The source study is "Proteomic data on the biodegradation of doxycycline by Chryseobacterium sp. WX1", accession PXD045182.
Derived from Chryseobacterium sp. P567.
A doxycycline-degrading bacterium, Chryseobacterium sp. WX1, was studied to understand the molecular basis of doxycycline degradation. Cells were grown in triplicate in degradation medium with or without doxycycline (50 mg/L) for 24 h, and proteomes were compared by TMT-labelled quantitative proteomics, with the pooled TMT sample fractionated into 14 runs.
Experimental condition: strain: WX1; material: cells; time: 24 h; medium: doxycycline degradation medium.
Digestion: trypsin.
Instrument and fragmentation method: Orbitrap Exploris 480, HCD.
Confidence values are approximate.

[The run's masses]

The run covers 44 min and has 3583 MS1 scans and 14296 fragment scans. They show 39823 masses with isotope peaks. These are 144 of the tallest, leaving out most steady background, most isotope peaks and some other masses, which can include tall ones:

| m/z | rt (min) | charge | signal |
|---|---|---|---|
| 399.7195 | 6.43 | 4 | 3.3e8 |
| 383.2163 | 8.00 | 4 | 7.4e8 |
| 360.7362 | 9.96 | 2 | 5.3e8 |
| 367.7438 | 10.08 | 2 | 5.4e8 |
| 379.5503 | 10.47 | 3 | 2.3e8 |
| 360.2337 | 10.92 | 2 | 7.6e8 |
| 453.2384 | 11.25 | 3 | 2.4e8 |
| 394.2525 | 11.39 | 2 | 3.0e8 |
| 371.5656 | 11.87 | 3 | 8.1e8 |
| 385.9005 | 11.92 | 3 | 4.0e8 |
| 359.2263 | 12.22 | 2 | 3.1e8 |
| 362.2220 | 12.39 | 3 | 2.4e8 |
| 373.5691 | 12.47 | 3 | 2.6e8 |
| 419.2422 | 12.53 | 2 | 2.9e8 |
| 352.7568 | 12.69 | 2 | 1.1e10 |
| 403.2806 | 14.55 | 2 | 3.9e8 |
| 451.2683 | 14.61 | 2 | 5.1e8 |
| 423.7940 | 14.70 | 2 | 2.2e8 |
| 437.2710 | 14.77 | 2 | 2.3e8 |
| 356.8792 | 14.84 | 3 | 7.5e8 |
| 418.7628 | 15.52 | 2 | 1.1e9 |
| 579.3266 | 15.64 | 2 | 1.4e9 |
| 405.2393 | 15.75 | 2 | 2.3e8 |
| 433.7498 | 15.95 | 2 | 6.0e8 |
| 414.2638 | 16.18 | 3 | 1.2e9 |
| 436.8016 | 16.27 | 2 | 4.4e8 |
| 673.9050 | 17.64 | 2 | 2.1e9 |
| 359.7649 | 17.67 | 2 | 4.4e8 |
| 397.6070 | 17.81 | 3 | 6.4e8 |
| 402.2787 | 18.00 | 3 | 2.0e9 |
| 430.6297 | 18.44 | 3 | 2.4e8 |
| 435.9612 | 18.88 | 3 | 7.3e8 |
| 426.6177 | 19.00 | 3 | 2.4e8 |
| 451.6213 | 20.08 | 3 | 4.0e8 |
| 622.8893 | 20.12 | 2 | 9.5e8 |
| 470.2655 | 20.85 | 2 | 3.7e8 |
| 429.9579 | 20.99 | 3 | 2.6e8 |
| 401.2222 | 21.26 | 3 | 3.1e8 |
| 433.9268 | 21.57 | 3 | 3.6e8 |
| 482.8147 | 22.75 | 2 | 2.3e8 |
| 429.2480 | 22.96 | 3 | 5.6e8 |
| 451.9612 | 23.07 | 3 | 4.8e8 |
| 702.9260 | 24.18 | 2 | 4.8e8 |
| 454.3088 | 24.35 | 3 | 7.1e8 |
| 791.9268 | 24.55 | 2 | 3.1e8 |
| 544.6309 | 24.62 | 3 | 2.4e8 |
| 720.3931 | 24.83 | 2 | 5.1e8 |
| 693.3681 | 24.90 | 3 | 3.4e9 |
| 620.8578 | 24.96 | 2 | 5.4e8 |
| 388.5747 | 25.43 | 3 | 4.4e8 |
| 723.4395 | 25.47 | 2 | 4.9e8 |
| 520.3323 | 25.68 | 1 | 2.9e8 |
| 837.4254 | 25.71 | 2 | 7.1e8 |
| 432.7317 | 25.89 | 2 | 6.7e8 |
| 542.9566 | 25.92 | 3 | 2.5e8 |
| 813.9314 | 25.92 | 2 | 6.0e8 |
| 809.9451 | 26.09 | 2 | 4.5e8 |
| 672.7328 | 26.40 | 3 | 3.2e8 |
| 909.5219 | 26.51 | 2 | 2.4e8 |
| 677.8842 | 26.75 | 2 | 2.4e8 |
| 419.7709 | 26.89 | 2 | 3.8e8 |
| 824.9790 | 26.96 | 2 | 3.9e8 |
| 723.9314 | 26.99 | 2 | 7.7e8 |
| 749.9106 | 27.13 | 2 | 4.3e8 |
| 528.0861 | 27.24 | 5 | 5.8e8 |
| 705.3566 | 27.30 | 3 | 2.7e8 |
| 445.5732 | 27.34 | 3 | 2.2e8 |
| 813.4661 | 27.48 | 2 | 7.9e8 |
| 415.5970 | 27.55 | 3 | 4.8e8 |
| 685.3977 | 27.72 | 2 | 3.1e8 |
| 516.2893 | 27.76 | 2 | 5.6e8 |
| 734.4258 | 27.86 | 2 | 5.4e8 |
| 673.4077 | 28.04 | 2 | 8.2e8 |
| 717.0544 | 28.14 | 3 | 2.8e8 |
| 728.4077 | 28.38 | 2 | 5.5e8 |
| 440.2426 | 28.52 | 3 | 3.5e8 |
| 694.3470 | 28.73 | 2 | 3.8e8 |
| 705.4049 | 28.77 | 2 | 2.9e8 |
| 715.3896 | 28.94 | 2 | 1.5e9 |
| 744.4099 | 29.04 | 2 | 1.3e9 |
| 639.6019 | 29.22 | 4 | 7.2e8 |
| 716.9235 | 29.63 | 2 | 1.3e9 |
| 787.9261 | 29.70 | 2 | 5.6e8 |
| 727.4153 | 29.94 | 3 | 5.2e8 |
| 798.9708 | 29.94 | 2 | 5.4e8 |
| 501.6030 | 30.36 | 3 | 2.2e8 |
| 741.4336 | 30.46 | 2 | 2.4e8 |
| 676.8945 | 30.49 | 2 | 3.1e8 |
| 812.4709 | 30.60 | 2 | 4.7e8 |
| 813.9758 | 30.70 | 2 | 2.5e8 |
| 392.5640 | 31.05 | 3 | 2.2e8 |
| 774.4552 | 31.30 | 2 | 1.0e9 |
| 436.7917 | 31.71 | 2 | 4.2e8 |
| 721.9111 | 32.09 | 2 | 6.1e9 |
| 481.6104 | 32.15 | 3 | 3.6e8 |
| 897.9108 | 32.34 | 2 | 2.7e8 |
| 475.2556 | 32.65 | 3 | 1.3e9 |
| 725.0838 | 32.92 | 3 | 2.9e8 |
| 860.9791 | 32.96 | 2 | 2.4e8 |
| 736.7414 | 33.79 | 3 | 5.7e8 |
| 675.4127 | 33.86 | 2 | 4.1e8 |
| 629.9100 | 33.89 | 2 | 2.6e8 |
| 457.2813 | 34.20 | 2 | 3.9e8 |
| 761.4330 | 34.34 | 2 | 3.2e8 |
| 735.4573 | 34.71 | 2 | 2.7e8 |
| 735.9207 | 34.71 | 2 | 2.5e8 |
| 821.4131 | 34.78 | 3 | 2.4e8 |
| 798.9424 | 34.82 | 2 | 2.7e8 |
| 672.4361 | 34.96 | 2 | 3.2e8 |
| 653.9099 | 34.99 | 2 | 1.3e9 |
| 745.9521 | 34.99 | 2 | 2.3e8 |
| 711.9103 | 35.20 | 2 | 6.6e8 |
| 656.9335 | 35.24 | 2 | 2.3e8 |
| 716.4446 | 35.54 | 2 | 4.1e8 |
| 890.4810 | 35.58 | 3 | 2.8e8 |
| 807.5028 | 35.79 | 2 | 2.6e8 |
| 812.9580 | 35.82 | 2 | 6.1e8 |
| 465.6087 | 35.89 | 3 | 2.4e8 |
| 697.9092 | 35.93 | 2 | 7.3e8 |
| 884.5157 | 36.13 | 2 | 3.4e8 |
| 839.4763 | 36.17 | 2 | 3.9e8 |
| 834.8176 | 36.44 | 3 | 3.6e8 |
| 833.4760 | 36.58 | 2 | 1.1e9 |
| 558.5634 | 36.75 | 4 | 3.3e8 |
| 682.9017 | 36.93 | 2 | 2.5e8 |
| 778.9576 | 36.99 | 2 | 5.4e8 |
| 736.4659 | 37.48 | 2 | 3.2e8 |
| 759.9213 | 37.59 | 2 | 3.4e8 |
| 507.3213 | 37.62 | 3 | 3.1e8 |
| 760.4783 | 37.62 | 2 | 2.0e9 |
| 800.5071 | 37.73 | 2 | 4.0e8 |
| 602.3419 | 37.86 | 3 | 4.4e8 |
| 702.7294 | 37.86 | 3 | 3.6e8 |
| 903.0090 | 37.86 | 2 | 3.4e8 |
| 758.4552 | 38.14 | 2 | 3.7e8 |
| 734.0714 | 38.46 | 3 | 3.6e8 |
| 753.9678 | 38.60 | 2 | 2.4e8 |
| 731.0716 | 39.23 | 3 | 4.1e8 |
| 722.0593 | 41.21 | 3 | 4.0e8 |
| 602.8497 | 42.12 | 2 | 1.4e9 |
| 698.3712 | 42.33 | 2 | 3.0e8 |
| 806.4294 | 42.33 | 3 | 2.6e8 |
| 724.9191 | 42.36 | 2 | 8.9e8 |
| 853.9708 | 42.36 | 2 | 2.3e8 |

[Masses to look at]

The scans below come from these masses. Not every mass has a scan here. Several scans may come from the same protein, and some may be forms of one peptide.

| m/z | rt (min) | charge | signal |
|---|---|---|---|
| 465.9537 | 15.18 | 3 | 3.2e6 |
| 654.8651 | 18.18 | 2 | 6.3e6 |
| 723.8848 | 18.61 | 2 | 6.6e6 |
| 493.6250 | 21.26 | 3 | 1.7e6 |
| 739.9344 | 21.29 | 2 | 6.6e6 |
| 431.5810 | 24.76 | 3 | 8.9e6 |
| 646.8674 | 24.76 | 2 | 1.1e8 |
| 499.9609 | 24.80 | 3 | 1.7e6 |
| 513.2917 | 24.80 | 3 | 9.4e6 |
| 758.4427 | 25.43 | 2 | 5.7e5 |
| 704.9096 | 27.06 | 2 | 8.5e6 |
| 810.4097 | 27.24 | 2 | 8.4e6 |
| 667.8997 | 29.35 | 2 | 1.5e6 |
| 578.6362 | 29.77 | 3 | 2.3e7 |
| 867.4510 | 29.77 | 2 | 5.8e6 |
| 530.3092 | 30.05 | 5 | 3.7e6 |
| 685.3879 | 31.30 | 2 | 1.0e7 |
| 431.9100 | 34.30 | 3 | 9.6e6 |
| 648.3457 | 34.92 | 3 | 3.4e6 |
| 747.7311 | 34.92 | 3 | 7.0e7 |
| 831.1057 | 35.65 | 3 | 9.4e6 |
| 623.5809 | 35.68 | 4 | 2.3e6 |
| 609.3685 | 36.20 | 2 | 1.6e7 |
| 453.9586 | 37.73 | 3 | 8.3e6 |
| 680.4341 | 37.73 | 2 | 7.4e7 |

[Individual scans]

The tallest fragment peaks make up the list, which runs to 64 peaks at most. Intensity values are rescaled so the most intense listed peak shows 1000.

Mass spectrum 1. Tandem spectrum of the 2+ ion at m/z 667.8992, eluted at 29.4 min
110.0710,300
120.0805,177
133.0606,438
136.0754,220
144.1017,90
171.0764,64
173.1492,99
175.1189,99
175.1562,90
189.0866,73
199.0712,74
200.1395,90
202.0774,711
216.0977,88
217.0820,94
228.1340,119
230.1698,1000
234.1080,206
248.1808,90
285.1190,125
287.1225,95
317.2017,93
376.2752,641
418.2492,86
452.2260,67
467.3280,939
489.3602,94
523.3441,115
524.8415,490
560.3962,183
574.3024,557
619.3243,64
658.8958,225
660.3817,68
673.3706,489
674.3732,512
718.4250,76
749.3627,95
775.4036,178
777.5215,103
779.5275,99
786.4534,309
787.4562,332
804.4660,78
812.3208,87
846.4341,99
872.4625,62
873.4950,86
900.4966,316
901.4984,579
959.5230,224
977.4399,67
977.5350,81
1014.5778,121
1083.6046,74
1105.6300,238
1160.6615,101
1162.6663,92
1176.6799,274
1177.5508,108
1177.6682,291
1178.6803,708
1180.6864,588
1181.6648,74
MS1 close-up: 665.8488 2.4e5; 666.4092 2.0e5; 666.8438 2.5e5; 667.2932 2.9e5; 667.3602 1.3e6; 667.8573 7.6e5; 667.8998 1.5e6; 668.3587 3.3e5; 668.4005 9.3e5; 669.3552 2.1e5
Assignment: (tmt)-STIEN(deam)ALK(tmt), 99%
From: ATP-dependent Clp protease ATP-binding subunit (EU348_18980, A0A411DS13, Chryseobacterium indologenes)
Identified fragments: tag ion at 230.1698, y1 at 376.2752, y5-H2O at 786.4534, p-H2O++ at 658.8958, b7 at 959.5230, y3 at 560.3962, b5 at 775.4036, b6 at 846.4341, y2 at 489.3602, b1 at 317.2017, b2 at 418.2492, y5 at 804.4660, b4 at 660.3817

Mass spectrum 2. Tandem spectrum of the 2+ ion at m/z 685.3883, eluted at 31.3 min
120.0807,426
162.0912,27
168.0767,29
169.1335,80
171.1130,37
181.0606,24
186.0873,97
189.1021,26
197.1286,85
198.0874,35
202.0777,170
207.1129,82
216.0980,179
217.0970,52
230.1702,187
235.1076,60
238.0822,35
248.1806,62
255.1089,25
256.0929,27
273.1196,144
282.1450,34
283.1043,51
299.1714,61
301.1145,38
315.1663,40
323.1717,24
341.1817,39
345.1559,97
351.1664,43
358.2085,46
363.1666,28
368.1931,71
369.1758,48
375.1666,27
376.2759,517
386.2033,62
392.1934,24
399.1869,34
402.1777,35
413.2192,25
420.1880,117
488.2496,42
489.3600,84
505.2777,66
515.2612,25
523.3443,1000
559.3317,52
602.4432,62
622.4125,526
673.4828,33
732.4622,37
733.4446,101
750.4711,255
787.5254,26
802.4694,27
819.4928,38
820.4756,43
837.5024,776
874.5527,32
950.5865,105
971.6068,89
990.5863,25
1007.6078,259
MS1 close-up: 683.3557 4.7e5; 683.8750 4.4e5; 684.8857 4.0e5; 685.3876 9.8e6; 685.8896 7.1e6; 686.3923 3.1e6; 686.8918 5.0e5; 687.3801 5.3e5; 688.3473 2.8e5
Assignment: FSQGLSQVFK(tmt), 99%
From: ATP-dependent Clp protease ATP-binding subunit (EU348_18980, A0A411DS13, Chryseobacterium indologenes)
Identified fragments: y2 at 523.3443, y5 at 837.5024, y3 at 622.4125, y1 at 376.2759, immonium F at 120.0807, y7 at 1007.6078, y4 at 750.4711, tag ion at 230.1702, int SQ at 216.0980, int SQG at 273.1196, b4 at 420.1880, y6 at 950.5865, y4-NH3 at 733.4446, b3-H2O at 345.1559, int QG at 186.0873, a2 at 207.1129, int SQGL at 386.2033, int QGL at 299.1714, b2 at 235.1076, y8-H2O++ at 559.3317, b2-H2O at 217.0970, y5-NH3 at 820.4756, int SQV at 315.1663, y5-H2O at 819.4928, y4-H2O at 732.4622, int GL at 171.1130, b4-H2O at 402.1777, int SQ-H2O at 198.0874, b3 at 363.1666, b5-H2O at 515.2612, y7-NH3 at 990.5863, int SQG-H2O at 255.1089, a4 at 392.1934

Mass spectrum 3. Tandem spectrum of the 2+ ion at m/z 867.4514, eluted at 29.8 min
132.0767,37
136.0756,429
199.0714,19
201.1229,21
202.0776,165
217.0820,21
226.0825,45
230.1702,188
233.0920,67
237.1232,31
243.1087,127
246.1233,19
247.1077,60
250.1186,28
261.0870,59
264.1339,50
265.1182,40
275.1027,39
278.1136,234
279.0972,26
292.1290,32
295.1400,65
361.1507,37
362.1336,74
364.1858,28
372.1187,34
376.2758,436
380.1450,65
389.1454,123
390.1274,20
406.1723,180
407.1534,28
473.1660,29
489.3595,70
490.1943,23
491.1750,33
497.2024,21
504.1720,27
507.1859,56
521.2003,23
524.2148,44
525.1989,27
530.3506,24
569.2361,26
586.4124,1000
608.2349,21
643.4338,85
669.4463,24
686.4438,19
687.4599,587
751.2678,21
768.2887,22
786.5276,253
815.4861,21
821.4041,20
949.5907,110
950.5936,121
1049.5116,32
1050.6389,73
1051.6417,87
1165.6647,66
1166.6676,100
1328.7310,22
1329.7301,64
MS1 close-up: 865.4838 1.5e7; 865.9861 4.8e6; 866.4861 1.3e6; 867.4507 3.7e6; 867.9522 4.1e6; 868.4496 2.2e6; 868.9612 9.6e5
Assignment: YNQYDTYVTPLK(tmt), 99%
From: Oleate hydratase (EU348_03940, A0A411DJC5, Chryseobacterium indologenes)
Identified fragments: y3 at 586.4124, y4 at 687.4599, y1 at 376.2758, immonium Y at 136.0756, y5 at 786.5276, b2 at 278.1136, tag ion at 230.1702, b3 at 406.1723, int NQ at 243.1087, b3-NH3 at 389.1454, y6 isotope at 950.5936, y6 at 949.5907, y7 isotope at 1051.6417, int YDT-H2O at 362.1336, y7 at 1050.6389, y2 at 489.3595, y8 at 1165.6647, int YDT at 380.1450, int TY-H2O at 247.1077, b2-NH3 at 261.0870, int QY-CO at 264.1339, int TY at 265.1182, int QY at 292.1290, int TY-CO at 237.1232, a2 at 250.1186, int TYV at 364.1858, int QYD at 407.1534, int YD at 279.0972, b4 at 569.2361, y4-H2O at 669.4463, int NQYD at 521.2003, b6-NH3 at 768.2887, y9 at 1328.7310, int VT at 201.1229, int DT at 217.0820, int DT-H2O at 199.0714

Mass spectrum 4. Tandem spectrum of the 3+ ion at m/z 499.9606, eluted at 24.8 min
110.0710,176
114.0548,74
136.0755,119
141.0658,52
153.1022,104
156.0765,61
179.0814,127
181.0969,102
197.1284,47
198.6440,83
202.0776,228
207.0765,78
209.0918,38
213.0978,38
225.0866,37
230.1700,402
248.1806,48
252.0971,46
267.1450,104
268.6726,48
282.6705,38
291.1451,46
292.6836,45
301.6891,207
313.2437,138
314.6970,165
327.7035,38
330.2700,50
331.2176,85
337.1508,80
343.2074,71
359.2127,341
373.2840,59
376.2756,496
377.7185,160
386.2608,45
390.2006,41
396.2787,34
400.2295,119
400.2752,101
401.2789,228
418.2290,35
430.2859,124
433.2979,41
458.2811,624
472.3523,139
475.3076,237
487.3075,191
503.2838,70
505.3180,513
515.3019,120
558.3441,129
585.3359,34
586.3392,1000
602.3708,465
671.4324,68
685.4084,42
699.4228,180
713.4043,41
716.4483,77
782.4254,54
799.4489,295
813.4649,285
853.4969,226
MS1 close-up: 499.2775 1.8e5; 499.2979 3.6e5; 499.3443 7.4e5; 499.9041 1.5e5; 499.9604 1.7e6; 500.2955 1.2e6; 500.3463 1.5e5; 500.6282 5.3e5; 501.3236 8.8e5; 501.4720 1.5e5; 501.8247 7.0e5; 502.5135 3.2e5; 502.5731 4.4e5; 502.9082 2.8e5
Assignment: (tmt)-EVQINT(-h2o)PEK(tmt), 90%
From: Oleate hydratase (EU348_03940, A0A411DJC5, Chryseobacterium indologenes)
Identified fragments: b3 at 586.3392, b2 at 458.2811, y2 at 505.3180, y1 at 376.2756, y3 at 602.3708, tag ion at 230.1700, b1 at 359.2127, y5 at 799.4489, b5 at 813.4649, y3++ at 301.6891, y2-H2O at 487.3075, b4 at 699.4228, a3 at 558.3441, a2 at 430.2859, y5++ at 400.2295, int T(-h2o)P-CO at 153.1022, int T(-h2o)P at 181.0969, a1 at 331.2176, y4++ at 343.2074, a4 at 671.4324, y5-NH3 at 782.4254, y3-H2O++ at 292.6836, y4 at 685.4084

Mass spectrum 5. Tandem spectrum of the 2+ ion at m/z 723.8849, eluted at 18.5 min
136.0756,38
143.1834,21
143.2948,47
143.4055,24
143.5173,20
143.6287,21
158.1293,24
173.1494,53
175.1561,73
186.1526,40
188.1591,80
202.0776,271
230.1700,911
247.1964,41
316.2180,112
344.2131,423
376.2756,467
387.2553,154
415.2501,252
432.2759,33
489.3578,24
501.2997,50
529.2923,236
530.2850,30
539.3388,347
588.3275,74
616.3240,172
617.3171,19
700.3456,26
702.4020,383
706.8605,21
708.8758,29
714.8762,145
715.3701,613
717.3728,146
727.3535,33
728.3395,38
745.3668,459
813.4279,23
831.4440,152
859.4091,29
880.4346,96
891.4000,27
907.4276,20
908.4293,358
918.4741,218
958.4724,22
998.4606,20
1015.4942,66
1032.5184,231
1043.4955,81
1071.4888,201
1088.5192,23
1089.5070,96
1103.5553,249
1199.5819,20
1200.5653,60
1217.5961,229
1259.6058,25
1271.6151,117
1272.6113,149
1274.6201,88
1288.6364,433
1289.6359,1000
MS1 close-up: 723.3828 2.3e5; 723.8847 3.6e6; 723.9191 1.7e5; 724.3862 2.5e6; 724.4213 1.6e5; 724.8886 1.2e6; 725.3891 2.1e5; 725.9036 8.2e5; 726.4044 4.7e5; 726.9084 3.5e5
Assignment: (tmt)-NANSEYYK(tmt), 98%
From: Glycosyltransferase RgtA/B/C/D-like domain-containing protein (EU348_11275, A0A411DMX9, Chryseobacterium indologenes)
Identified fragments: tag ion at 230.1700, p-NH3++ at 715.3701, y1 at 376.2756, b5 at 745.3668, b1 at 344.2131, y3 at 702.4020, b6 at 908.4293, y2 at 539.3388, b2 at 415.2501, y7 at 1103.5553, b3 at 529.2923, y6 at 1032.5184, y5 at 918.4741, b7 at 1071.4888, b4 at 616.3240, a2 at 387.2553, y4 at 831.4440, a5 at 717.3728, p-H2O++ at 714.8762, a1 at 316.2180, a6 at 880.4346, a7 at 1043.4955, a4 at 588.3275, y6-NH3 at 1015.4942, a3 at 501.2997, immonium Y at 136.0756, b5-NH3 at 728.3395, b5-H2O at 727.3535, b6-NH3 at 891.4000, y4-H2O at 813.4279

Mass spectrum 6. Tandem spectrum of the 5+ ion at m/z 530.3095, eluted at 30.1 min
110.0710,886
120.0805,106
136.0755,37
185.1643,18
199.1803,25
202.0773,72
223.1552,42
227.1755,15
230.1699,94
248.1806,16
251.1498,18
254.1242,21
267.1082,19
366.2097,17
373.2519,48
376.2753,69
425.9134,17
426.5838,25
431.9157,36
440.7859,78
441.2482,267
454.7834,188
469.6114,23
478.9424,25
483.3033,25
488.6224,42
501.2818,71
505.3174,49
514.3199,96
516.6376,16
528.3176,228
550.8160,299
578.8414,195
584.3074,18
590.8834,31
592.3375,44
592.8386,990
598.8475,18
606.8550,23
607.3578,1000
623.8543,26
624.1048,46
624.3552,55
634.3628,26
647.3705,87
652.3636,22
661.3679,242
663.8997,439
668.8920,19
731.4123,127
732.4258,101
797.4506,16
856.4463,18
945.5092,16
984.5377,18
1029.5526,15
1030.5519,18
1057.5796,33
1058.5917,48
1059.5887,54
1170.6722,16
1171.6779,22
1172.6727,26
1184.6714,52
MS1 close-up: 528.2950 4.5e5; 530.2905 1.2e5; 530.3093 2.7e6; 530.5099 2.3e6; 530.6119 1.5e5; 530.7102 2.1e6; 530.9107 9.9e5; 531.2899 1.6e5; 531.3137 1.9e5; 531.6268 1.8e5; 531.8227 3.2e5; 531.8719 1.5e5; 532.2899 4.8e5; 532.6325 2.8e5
Assignment: (tmt)-K(tmt)GTYFEHILVNRPEEK(tmt), 99%
From: Oleate hydratase (EU348_03940, A0A411DJC5, Chryseobacterium indologenes)
Identified fragments: y8++ at 607.3578, b6++ at 592.8386, immonium H at 110.0710, y9++ at 663.8997, y7++ at 550.8160, b7+++ at 441.2482, b7++ at 661.3679, b5++ at 528.3176, b4++ at 454.7834, y4 at 731.4123, immonium F at 120.0805, y10++ at 732.4258, tag ion at 230.1699, y6++ at 501.2818, y1 at 376.2753, b6 at 1184.6714, y2 at 505.3174, b3++ at 373.2519, y10+++ at 488.6224, int HI-CO at 223.1552, immonium Y at 136.0755, y3 at 634.3628, int IL-CO at 199.1803, b8+++ at 478.9424, int LVNR at 483.3033, b7-H2O++ at 652.3636, int EH at 267.1082, y8-NH3++ at 598.8475, int HI at 251.1498, y6-NH3 at 984.5377, y4++ at 366.2097, b9+++ at 516.6376, int IL at 227.1755

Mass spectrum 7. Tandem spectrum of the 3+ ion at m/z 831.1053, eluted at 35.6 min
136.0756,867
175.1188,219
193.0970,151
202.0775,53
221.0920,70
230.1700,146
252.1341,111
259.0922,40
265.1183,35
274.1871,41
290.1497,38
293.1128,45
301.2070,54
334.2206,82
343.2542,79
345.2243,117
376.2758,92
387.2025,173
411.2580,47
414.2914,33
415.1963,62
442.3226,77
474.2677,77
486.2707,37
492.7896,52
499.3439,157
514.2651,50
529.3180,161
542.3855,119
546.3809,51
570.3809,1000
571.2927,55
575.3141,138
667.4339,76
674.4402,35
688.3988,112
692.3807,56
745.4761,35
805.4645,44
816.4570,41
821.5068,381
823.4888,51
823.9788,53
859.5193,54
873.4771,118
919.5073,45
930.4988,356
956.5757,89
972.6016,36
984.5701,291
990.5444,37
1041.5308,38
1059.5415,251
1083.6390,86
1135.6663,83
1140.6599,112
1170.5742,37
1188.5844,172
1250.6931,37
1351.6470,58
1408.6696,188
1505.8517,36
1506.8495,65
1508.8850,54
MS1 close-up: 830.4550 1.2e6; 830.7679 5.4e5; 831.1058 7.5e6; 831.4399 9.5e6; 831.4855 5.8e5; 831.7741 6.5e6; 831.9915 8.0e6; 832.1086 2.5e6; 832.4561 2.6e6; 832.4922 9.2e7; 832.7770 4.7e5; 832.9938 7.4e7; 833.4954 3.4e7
Assignment: (tmt)-LVGAPPGYVGYEEGGQLTEAVR, 99%
From: ATP-dependent Clp protease ATP-binding subunit (EU348_18980, A0A411DS13, Chryseobacterium indologenes)
Identified fragments: b4 at 570.3809, immonium Y at 136.0756, b7 at 821.5068, y9 at 930.4988, b8 at 984.5701, y10 at 1059.5415, y1 at 175.1188, y13 at 1408.6696, y11 at 1188.5844, b3 at 499.3439, int GY-CO at 193.0970, tag ion at 230.1700, y5 at 575.3141, a4 at 542.3855, y8 at 873.4771, y3 at 345.2243, b10 at 1140.6599, y6 at 688.3988, int PPG at 252.1341, a8 at 956.5757, b9 at 1083.6390, b1 at 343.2542, b2 at 442.3226, y4 at 474.2677, b5 at 667.4339, int GY at 221.0920, int PPGY at 415.1963, y12 at 1351.6470, int PPGYV at 514.2651, int YE at 293.1128, y7 at 816.4570, y2 at 274.1871, int EE at 259.0922, y10-H2O at 1041.5308, y11-H2O at 1170.5742, int YE-CO at 265.1183

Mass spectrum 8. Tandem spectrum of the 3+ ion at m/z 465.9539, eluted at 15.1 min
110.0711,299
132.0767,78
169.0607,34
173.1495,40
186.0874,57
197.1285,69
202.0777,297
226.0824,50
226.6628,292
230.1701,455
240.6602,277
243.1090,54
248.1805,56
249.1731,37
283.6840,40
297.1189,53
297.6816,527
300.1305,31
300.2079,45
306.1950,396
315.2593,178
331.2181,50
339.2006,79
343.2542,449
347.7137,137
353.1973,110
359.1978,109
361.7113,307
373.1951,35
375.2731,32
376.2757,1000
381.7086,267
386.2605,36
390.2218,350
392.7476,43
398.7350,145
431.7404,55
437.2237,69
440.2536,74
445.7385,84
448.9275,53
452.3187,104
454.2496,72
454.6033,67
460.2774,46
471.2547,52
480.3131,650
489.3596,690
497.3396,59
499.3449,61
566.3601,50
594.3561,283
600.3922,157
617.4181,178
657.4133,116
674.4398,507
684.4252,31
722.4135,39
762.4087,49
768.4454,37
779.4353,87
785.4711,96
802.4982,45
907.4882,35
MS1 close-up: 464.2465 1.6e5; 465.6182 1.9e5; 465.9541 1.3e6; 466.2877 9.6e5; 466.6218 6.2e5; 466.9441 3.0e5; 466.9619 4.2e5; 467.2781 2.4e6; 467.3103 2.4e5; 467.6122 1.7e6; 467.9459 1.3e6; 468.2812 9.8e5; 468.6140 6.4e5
Assignment: (tmt)-IHNQGQIK(tmt), 99%
From: Oleate hydratase (EU348_03940, A0A411DJC5, Chryseobacterium indologenes)
Identified fragments: y1 at 376.2757, y2 at 489.3596, b2 at 480.3131, b3++ at 297.6816, y4 at 674.4398, tag ion at 230.1701, b1 at 343.2542, b5++ at 390.2218, b4++ at 361.7113, immonium H at 110.0711, b3 at 594.3561, b2++ at 240.6602, b5-NH3++ at 381.7086, y3 at 617.4181, a1 at 315.2593, y3-NH3 at 600.3922, y4-NH3 at 657.4133, b4-NH3++ at 353.1973, a2 at 452.3187, y5-NH3 at 785.4711, b5 at 779.4353, b6-NH3++ at 445.7385, b6++ at 454.2496, int QG at 186.0874, int NQ at 243.1090, a3 at 566.3601, b5-NH3 at 762.4087, p-NH3+++ at 460.2774, y5 at 802.4982, b4 at 722.4135, b6 at 907.4882, int NQG at 300.1305

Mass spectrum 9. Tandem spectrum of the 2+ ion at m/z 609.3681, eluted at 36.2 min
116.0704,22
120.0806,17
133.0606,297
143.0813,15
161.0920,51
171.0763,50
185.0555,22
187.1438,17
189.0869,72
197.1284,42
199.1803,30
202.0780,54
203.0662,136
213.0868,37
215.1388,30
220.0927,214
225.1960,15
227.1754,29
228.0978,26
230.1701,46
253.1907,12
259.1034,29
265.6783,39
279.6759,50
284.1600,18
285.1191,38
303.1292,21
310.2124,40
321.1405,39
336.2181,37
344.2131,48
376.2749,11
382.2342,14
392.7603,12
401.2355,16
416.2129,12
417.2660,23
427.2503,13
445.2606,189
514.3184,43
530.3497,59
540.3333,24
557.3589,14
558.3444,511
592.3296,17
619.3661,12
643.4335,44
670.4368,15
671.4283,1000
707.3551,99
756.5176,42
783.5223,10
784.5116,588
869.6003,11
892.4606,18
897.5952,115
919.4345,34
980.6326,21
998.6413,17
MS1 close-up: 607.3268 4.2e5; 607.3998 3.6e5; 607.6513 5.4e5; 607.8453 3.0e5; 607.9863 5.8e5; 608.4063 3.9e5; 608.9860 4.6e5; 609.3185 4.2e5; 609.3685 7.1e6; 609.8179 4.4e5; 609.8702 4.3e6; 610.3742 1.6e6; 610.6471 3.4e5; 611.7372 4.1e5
Assignment: (tmt)-NTIIILTSN, 99%
From: ATP-dependent Clp protease ATP-binding subunit (EU348_18980, A0A411DS13, Chryseobacterium indologenes)
Identified fragments: b4 at 671.4283, b5 at 784.5116, b3 at 558.3444, y1 at 133.0606, y2 at 220.0927, b2 at 445.2606, y2-NH3 at 203.0662, b6 at 897.5952, int TS at 189.0869, a3 at 530.3497, int TS-CO at 161.0920, int TS-H2O at 171.0763, b1 at 344.2131, tag ion at 230.1701, a4 at 643.4335, a5 at 756.5176, int TI-H2O at 197.1284, y3 at 321.1405, int II-CO at 199.1803, int TI at 215.1388, int II at 227.1754, b3-H2O at 540.3333, a2 at 417.2660, b7-H2O at 980.6326, y3-H2O at 303.1292, int TI-CO at 187.1438, b7 at 998.6413, b2-H2O at 427.2503, y4-H2O at 416.2129, a6 at 869.6003

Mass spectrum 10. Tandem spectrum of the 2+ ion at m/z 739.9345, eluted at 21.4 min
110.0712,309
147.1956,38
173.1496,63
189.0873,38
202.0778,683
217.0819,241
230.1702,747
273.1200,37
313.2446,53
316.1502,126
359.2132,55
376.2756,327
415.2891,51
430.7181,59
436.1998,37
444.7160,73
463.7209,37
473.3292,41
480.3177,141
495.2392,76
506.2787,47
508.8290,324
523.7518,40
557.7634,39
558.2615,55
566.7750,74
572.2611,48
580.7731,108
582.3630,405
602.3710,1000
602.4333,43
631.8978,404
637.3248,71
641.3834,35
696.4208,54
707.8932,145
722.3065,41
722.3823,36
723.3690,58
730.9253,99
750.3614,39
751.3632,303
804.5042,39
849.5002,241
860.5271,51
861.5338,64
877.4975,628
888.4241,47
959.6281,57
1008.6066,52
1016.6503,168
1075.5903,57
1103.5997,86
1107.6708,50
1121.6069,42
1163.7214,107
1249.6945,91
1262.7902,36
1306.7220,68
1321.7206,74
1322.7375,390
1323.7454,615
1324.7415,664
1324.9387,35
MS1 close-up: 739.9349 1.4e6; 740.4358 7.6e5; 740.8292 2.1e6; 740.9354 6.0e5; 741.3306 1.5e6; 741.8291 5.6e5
Assignment: SEVFGK(tmt)PEK(tmt), 99%
From: Oleate hydratase (EU348_03940, A0A411DJC5, Chryseobacterium indologenes)
Identified fragments: y3 at 602.3710, tag ion at 230.1702, b6 at 877.4975, y6++ at 582.3630, y7++ at 631.8978, y1 at 376.2756, y5++ at 508.8290, a6 at 849.5002, b2 at 217.0819, y5 at 1016.6503, y4++ at 480.3177, b3 at 316.1502, y6 at 1163.7214, p-H2O++ at 730.9253, b8 at 1103.5997, y4 at 959.6281, y8++ at 696.4208, int GK(tmt) at 415.2891, a2 at 189.0873, y7 at 1262.7902, int GK(tmt)PE at 641.3834

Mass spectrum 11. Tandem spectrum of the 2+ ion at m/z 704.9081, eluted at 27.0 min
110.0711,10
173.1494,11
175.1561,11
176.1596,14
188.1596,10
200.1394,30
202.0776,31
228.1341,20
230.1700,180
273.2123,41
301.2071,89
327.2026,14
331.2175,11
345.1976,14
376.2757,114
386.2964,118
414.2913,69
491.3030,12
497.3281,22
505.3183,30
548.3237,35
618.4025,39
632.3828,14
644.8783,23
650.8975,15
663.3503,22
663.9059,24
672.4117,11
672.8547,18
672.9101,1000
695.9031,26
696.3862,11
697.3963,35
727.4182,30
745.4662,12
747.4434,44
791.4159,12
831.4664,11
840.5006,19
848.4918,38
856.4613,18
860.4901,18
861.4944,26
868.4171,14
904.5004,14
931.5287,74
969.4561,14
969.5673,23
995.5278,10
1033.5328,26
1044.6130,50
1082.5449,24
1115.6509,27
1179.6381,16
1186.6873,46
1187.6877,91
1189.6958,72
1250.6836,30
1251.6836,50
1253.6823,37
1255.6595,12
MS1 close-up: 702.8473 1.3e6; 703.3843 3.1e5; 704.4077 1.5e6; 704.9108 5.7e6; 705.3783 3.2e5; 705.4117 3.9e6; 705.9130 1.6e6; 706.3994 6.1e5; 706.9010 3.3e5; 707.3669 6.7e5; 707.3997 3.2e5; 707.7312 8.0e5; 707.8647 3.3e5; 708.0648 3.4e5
Assignment: (tmt)-AIM(ox)TELEK(tmt), 99%
From: ATP-dependent Clp protease ATP-binding subunit (EU348_18980, A0A411DS13, Chryseobacterium indologenes)
Identified fragments: p-CH4SO++ at 672.9101, tag ion at 230.1700, a2 at 386.2964, y1 at 376.2757, b1 at 301.2071, y6-CH4SO at 931.5287, b2 at 414.2913, y7-CH4SO at 1044.6130, y4 at 747.4434, a1 at 273.2123, y3 at 618.4025, y5 at 848.4918, b5-CH4SO at 727.4182, y2 at 505.3183, p-H2O++ at 695.9031, b3-CH4SO at 497.3281, b6-CH4SO at 840.5006, b6 at 904.5004, b5 at 791.4159, y5-NH3 at 831.4664, y6 at 995.5278

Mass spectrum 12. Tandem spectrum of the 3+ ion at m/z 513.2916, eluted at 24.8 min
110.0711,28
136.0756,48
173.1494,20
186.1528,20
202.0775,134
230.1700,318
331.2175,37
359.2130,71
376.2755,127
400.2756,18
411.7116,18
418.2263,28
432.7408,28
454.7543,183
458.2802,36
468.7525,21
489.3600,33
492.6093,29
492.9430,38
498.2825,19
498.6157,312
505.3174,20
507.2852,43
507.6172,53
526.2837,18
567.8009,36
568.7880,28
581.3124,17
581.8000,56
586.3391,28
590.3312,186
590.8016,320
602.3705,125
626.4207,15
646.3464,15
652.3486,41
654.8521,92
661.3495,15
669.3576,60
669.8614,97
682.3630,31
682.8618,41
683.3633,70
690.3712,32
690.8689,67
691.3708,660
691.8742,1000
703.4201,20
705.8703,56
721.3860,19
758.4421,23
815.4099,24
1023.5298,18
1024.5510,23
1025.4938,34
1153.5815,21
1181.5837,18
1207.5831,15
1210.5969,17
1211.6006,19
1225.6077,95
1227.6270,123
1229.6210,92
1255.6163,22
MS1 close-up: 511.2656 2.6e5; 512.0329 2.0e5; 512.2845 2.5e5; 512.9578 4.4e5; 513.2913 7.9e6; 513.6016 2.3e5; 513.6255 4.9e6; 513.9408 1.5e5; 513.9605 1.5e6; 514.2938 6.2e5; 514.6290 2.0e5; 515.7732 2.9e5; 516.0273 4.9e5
Assignment: no reliable match

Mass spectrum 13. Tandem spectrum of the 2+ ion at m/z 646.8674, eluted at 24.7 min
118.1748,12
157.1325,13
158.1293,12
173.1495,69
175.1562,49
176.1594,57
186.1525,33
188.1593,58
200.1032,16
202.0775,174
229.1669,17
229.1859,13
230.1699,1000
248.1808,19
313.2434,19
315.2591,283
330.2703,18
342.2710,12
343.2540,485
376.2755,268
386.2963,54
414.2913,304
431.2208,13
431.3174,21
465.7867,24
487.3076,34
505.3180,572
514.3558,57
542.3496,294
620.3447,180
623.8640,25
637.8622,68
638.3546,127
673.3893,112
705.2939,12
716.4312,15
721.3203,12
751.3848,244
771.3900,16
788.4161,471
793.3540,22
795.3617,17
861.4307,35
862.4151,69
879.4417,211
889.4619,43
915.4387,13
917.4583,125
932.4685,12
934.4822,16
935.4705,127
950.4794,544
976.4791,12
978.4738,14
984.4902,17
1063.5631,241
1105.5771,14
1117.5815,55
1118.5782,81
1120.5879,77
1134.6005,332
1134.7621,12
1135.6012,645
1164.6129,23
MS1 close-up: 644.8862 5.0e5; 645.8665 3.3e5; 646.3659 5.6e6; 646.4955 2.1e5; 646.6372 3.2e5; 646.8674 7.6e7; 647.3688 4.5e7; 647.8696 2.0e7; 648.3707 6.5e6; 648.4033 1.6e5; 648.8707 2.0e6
Assignment: (tmt)-LAQMDEK(tmt), 99%
From: ATP-dependent Clp protease ATP-binding subunit (EU348_18980, A0A411DS13, Chryseobacterium indologenes)
Identified fragments: tag ion at 230.1699, y2 at 505.3180, y6 at 950.4794, b1 at 343.2540, b5 at 788.4161, b2 at 414.2913, b3 at 542.3496, a1 at 315.2591, y1 at 376.2755, y4 at 751.3848, y5 at 879.4417, y3 at 620.3447, p-NH3++ at 638.3546, b6 at 917.4583, b4 at 673.3893, y5-NH3 at 862.4151, p-H2O++ at 637.8622, a3 at 514.3558, a2 at 386.2963, a6 at 889.4619, y5-H2O at 861.4307, y2-H2O at 487.3076, int AQ at 200.1032, b5-NH3 at 771.3900, y5-H2O++ at 431.2208, y6-H2O at 932.4685

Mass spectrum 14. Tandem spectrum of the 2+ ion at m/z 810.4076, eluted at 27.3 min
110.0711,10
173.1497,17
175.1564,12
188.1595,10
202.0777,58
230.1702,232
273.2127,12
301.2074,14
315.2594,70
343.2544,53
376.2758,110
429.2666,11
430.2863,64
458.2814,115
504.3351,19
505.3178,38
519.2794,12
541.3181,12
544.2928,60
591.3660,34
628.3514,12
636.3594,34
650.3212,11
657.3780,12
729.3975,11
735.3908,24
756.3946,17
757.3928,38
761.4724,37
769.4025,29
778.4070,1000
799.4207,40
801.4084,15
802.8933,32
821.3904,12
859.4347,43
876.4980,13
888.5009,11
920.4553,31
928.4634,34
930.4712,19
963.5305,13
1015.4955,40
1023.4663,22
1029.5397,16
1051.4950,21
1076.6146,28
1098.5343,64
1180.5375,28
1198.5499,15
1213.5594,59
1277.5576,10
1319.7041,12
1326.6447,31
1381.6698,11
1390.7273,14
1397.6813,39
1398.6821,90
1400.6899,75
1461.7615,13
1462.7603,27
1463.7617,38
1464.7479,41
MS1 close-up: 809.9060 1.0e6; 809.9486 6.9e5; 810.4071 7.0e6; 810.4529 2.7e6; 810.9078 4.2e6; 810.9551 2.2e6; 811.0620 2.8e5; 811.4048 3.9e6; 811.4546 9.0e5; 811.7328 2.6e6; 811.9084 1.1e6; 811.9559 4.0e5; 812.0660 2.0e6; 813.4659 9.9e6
Assignment: (tmt)-IDM(ox)SEYMEK(tmt), 99%
From: ATP-dependent Clp protease ATP-binding subunit (EU348_18980, A0A411DS13, Chryseobacterium indologenes)
Identified fragments: p-CH4SO++ at 778.4070, tag ion at 230.1702, b2 at 458.2814, y1 at 376.2758, a1 at 315.2594, a2 at 430.2863, y7-CH4SO at 1098.5343, y8-CH4SO at 1213.5594, b1 at 343.2544, y4 at 799.4207, y6 at 1015.4955, b5-CH4SO at 757.3928, y2 at 505.3178, y3 at 636.3594, y5 at 928.4634, b6-CH4SO at 920.4553, b8-CH4SO at 1180.5375, b7-CH4SO at 1051.4950, p-H2O++ at 801.4084, b3-CH4SO at 541.3181, b4-CH4SO at 628.3514, b5 at 821.3904, y8 at 1277.5576

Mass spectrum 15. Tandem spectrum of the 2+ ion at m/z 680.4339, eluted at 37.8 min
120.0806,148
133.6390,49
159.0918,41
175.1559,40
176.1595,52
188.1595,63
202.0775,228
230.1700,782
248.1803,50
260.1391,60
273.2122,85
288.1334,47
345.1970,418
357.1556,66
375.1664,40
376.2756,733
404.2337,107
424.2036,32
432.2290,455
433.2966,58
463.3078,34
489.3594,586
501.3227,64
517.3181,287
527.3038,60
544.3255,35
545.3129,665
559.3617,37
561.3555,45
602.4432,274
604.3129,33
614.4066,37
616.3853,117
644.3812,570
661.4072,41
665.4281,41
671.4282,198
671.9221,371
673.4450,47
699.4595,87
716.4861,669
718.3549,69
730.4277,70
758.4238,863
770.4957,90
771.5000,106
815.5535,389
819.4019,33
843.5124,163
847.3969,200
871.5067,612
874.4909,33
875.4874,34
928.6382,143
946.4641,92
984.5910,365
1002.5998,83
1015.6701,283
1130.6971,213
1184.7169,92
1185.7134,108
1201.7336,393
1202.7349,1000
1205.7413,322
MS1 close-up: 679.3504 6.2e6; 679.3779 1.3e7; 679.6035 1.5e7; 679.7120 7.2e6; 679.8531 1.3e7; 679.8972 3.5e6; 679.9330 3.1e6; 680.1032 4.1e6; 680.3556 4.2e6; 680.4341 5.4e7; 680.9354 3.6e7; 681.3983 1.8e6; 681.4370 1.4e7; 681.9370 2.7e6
Assignment: (tmt)-DSLVNILK(tmt), 98%
From: Uncharacterized protein (EU348_11700, A0A411DN66, Chryseobacterium indologenes)
Identified fragments: b5 at 758.4238, tag ion at 230.1700, y1 at 376.2756, y4 at 716.4861, b3 at 545.3129, b6 at 871.5067, y2 at 489.3594, b4 at 644.3812, b2 at 432.2290, b1 at 345.1970, y5 at 815.5535, p-NH3++ at 671.9221, b7 at 984.5910, a3 at 517.3181, y7 at 1015.6701, y3 at 602.4432, p-H2O++ at 671.4282, a6 at 843.5124, y6 at 928.6382, a4 at 616.3853, a2 at 404.2337, y4-NH3 at 699.4595, a5 at 730.4277, b3-H2O at 527.3038

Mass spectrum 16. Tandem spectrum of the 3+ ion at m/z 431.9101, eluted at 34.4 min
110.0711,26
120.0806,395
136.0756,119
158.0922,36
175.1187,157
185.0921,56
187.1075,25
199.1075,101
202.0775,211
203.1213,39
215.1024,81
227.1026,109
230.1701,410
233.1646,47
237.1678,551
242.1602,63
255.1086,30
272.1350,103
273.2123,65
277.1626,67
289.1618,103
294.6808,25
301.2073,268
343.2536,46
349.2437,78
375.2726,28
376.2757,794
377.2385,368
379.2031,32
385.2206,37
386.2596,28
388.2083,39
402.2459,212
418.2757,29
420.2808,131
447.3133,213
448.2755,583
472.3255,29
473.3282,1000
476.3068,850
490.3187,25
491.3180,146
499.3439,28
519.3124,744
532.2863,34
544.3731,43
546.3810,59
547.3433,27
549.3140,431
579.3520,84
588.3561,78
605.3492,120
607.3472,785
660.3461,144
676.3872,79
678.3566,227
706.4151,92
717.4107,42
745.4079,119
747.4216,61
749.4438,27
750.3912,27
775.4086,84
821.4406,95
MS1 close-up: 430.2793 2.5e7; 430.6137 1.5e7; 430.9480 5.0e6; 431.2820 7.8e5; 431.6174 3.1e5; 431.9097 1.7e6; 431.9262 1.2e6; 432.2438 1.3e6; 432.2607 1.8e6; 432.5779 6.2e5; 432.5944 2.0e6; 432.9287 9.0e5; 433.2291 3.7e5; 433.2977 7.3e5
Assignment: (tmt)-AFAPEFLNR, 99%
From: ATP-dependent Clp protease ATP-binding subunit (EU348_18980, A0A411DS13, Chryseobacterium indologenes)
Identified fragments: b3 at 519.3124, b2 at 448.2755, y4 at 549.3140, tag ion at 230.1701, immonium F at 120.0806, b1 at 301.2073, y5 at 678.3566, y3 at 402.2459, y1 at 175.1187, a3 at 491.3180, y5-H2O at 660.3461, a2 at 420.2808, b5 at 745.4079, y2 at 289.1618, y2-NH3 at 272.1350, y6 at 775.4086, a1 at 273.2123, a5 at 717.4107, y6++ at 388.2083, y3-NH3 at 385.2206, y1-NH3 at 158.0922, y4-NH3 at 532.2863, y6-H2O++ at 379.2031

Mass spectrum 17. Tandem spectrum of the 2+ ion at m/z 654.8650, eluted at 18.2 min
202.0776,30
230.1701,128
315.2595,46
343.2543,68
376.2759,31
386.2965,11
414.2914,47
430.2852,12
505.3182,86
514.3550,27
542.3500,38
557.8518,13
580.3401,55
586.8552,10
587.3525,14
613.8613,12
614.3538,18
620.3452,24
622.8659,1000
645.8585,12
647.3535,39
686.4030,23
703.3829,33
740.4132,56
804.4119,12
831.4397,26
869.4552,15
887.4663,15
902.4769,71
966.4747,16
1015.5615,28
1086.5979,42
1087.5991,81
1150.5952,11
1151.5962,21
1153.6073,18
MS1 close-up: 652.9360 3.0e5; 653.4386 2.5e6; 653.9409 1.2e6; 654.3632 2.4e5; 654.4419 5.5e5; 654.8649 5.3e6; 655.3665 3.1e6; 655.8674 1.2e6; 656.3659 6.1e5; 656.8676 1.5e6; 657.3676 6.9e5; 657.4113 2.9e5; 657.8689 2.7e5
Relative to scan 13, the neutral mass is about 16.00 Da heavier. Recurring here: that scan's b1, b2, b3, y1, y2 and y3. Shifted by that mass: that scan's b5 to 804.4119, y6 to 966.4747.
Assignment: (tmt)-LAQM(ox)DEK(tmt), 99%
From: ATP-dependent Clp protease ATP-binding subunit (EU348_18980, A0A411DS13, Chryseobacterium indologenes)
Identified fragments: p-CH4SO++ at 622.8659, tag ion at 230.1701, y2 at 505.3182, y6-CH4SO at 902.4769, b1 at 343.2543, b5-CH4SO at 740.4132, b2 at 414.2914, a1 at 315.2595, b3 at 542.3500, y4-CH4SO at 703.3829, y1 at 376.2759, a3 at 514.3550, y5-CH4SO at 831.4397, y3 at 620.3452, y6 at 966.4747, b6-CH4SO at 869.4552, b5 at 804.4119, p-H2O++ at 645.8585, a2 at 386.2965

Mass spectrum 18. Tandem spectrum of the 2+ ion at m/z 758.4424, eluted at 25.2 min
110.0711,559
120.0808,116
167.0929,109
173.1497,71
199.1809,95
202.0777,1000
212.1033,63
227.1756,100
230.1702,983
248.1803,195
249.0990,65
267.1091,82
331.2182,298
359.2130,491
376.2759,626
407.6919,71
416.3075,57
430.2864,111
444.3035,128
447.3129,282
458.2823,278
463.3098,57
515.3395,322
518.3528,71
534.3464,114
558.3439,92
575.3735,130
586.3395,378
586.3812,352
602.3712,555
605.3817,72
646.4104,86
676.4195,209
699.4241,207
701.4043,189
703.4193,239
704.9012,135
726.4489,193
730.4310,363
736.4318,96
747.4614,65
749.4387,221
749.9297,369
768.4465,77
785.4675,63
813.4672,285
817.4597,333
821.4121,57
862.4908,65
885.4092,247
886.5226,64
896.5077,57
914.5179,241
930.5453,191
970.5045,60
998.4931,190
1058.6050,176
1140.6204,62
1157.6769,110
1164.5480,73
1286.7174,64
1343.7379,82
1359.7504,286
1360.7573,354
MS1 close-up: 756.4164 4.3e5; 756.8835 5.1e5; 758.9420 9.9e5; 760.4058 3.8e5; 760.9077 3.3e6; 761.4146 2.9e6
Against scan 4, this peptide measures about 18.01 Da heavier. Recurring here: scan 4's b1, b2, b3, b4, b5, y1 and y3. Moved by the same mass: that scan's y4 to 703.4193, y5 to 817.4597.
Assignment: (tmt)-EVQINTPEK(tmt), 99%
From: Oleate hydratase (EU348_03940, A0A411DJC5, Chryseobacterium indologenes)
Identified fragments: tag ion at 230.1702, y1 at 376.2759, y3 at 602.3712, b1 at 359.2130, b3 at 586.3395, p-NH3++ at 749.9297, y5 at 817.4597, a1 at 331.2182, b5 at 813.4672, b2 at 458.2823, b6 at 914.5179, y4 at 703.4193, p-H2O++ at 749.4387, b4 at 699.4241, y6 at 930.5453, y7 at 1058.6050, a2 at 430.2864, y8 at 1157.6769, a3 at 558.3439, a6 at 886.5226, a5 at 785.4675, b8 at 1140.6204, b6-H2O at 896.5077

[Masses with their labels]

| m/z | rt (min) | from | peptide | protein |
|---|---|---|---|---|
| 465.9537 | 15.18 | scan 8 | (tmt)-IHNQGQIK(tmt) | Oleate hydratase (A0A411DJC5) |
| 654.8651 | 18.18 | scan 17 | (tmt)-LAQM(ox)DEK(tmt) | ATP-dependent Clp protease ATP-binding subunit (A0A411DS13) |
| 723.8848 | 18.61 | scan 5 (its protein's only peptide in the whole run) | (tmt)-NANSEYYK(tmt) | Glycosyltransferase RgtA/B/C/D-like domain-containing protein (A0A411DMX9) (rests on one peptide) |
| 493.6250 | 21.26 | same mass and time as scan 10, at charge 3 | SEVFGK(tmt)PEK(tmt) | Oleate hydratase (A0A411DJC5) |
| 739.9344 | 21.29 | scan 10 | SEVFGK(tmt)PEK(tmt) | Oleate hydratase (A0A411DJC5) |
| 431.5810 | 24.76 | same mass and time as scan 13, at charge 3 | (tmt)-LAQMDEK(tmt) | ATP-dependent Clp protease ATP-binding subunit (A0A411DS13) |
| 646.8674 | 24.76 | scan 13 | (tmt)-LAQMDEK(tmt) | ATP-dependent Clp protease ATP-binding subunit (A0A411DS13) |
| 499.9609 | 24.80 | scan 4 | (tmt)-EVQINT(-h2o)PEK(tmt) | Oleate hydratase (A0A411DJC5) |
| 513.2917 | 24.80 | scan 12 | not assigned | - |
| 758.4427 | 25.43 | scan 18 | (tmt)-EVQINTPEK(tmt) | Oleate hydratase (A0A411DJC5) |
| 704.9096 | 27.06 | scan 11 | (tmt)-AIM(ox)TELEK(tmt) | ATP-dependent Clp protease ATP-binding subunit (A0A411DS13) |
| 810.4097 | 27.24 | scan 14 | (tmt)-IDM(ox)SEYMEK(tmt) | ATP-dependent Clp protease ATP-binding subunit (A0A411DS13) |
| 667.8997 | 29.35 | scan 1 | (tmt)-STIEN(deam)ALK(tmt) | ATP-dependent Clp protease ATP-binding subunit (A0A411DS13) |
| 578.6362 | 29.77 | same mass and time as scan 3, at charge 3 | YNQYDTYVTPLK(tmt) | Oleate hydratase (A0A411DJC5) |
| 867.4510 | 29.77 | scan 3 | YNQYDTYVTPLK(tmt) | Oleate hydratase (A0A411DJC5) |
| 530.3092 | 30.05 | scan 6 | (tmt)-K(tmt)GTYFEHILVNRPEEK(tmt) | Oleate hydratase (A0A411DJC5) |
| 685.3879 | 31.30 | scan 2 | FSQGLSQVFK(tmt) | ATP-dependent Clp protease ATP-binding subunit (A0A411DS13) |
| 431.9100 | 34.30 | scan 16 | (tmt)-AFAPEFLNR | ATP-dependent Clp protease ATP-binding subunit (A0A411DS13) |
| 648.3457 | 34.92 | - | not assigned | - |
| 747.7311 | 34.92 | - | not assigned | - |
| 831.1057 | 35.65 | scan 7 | (tmt)-LVGAPPGYVGYEEGGQLTEAVR | ATP-dependent Clp protease ATP-binding subunit (A0A411DS13) |
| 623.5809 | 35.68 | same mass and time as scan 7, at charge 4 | (tmt)-LVGAPPGYVGYEEGGQLTEAVR | ATP-dependent Clp protease ATP-binding subunit (A0A411DS13) |
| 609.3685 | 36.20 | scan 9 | (tmt)-NTIIILTSN | ATP-dependent Clp protease ATP-binding subunit (A0A411DS13) |
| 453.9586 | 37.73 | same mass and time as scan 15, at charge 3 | (tmt)-DSLVNILK(tmt) | Uncharacterized protein (A0A411DN66) |
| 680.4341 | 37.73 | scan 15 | (tmt)-DSLVNILK(tmt) | Uncharacterized protein (A0A411DN66) |

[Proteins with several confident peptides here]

- Scans 1, 2, 7, 9, 11, 13, 14, 16 and 17: 8 peptides of ATP-dependent Clp protease ATP-binding subunit (EU348_18980, A0A411DS13, Chryseobacterium indologenes). These scans cover residues 5-14, 285-292, 521-527, 594-602, 608-629, 673-681, 711-718 and 720-728 of its 844 residues.
- Scans 3, 4, 6, 8, 10 and 18: 5 peptides of Oleate hydratase (EU348_03940, A0A411DJC5, Chryseobacterium indologenes). These scans cover residues 30-38, 168-175, 263-274, 371-379 and 608-623 of its 642 residues.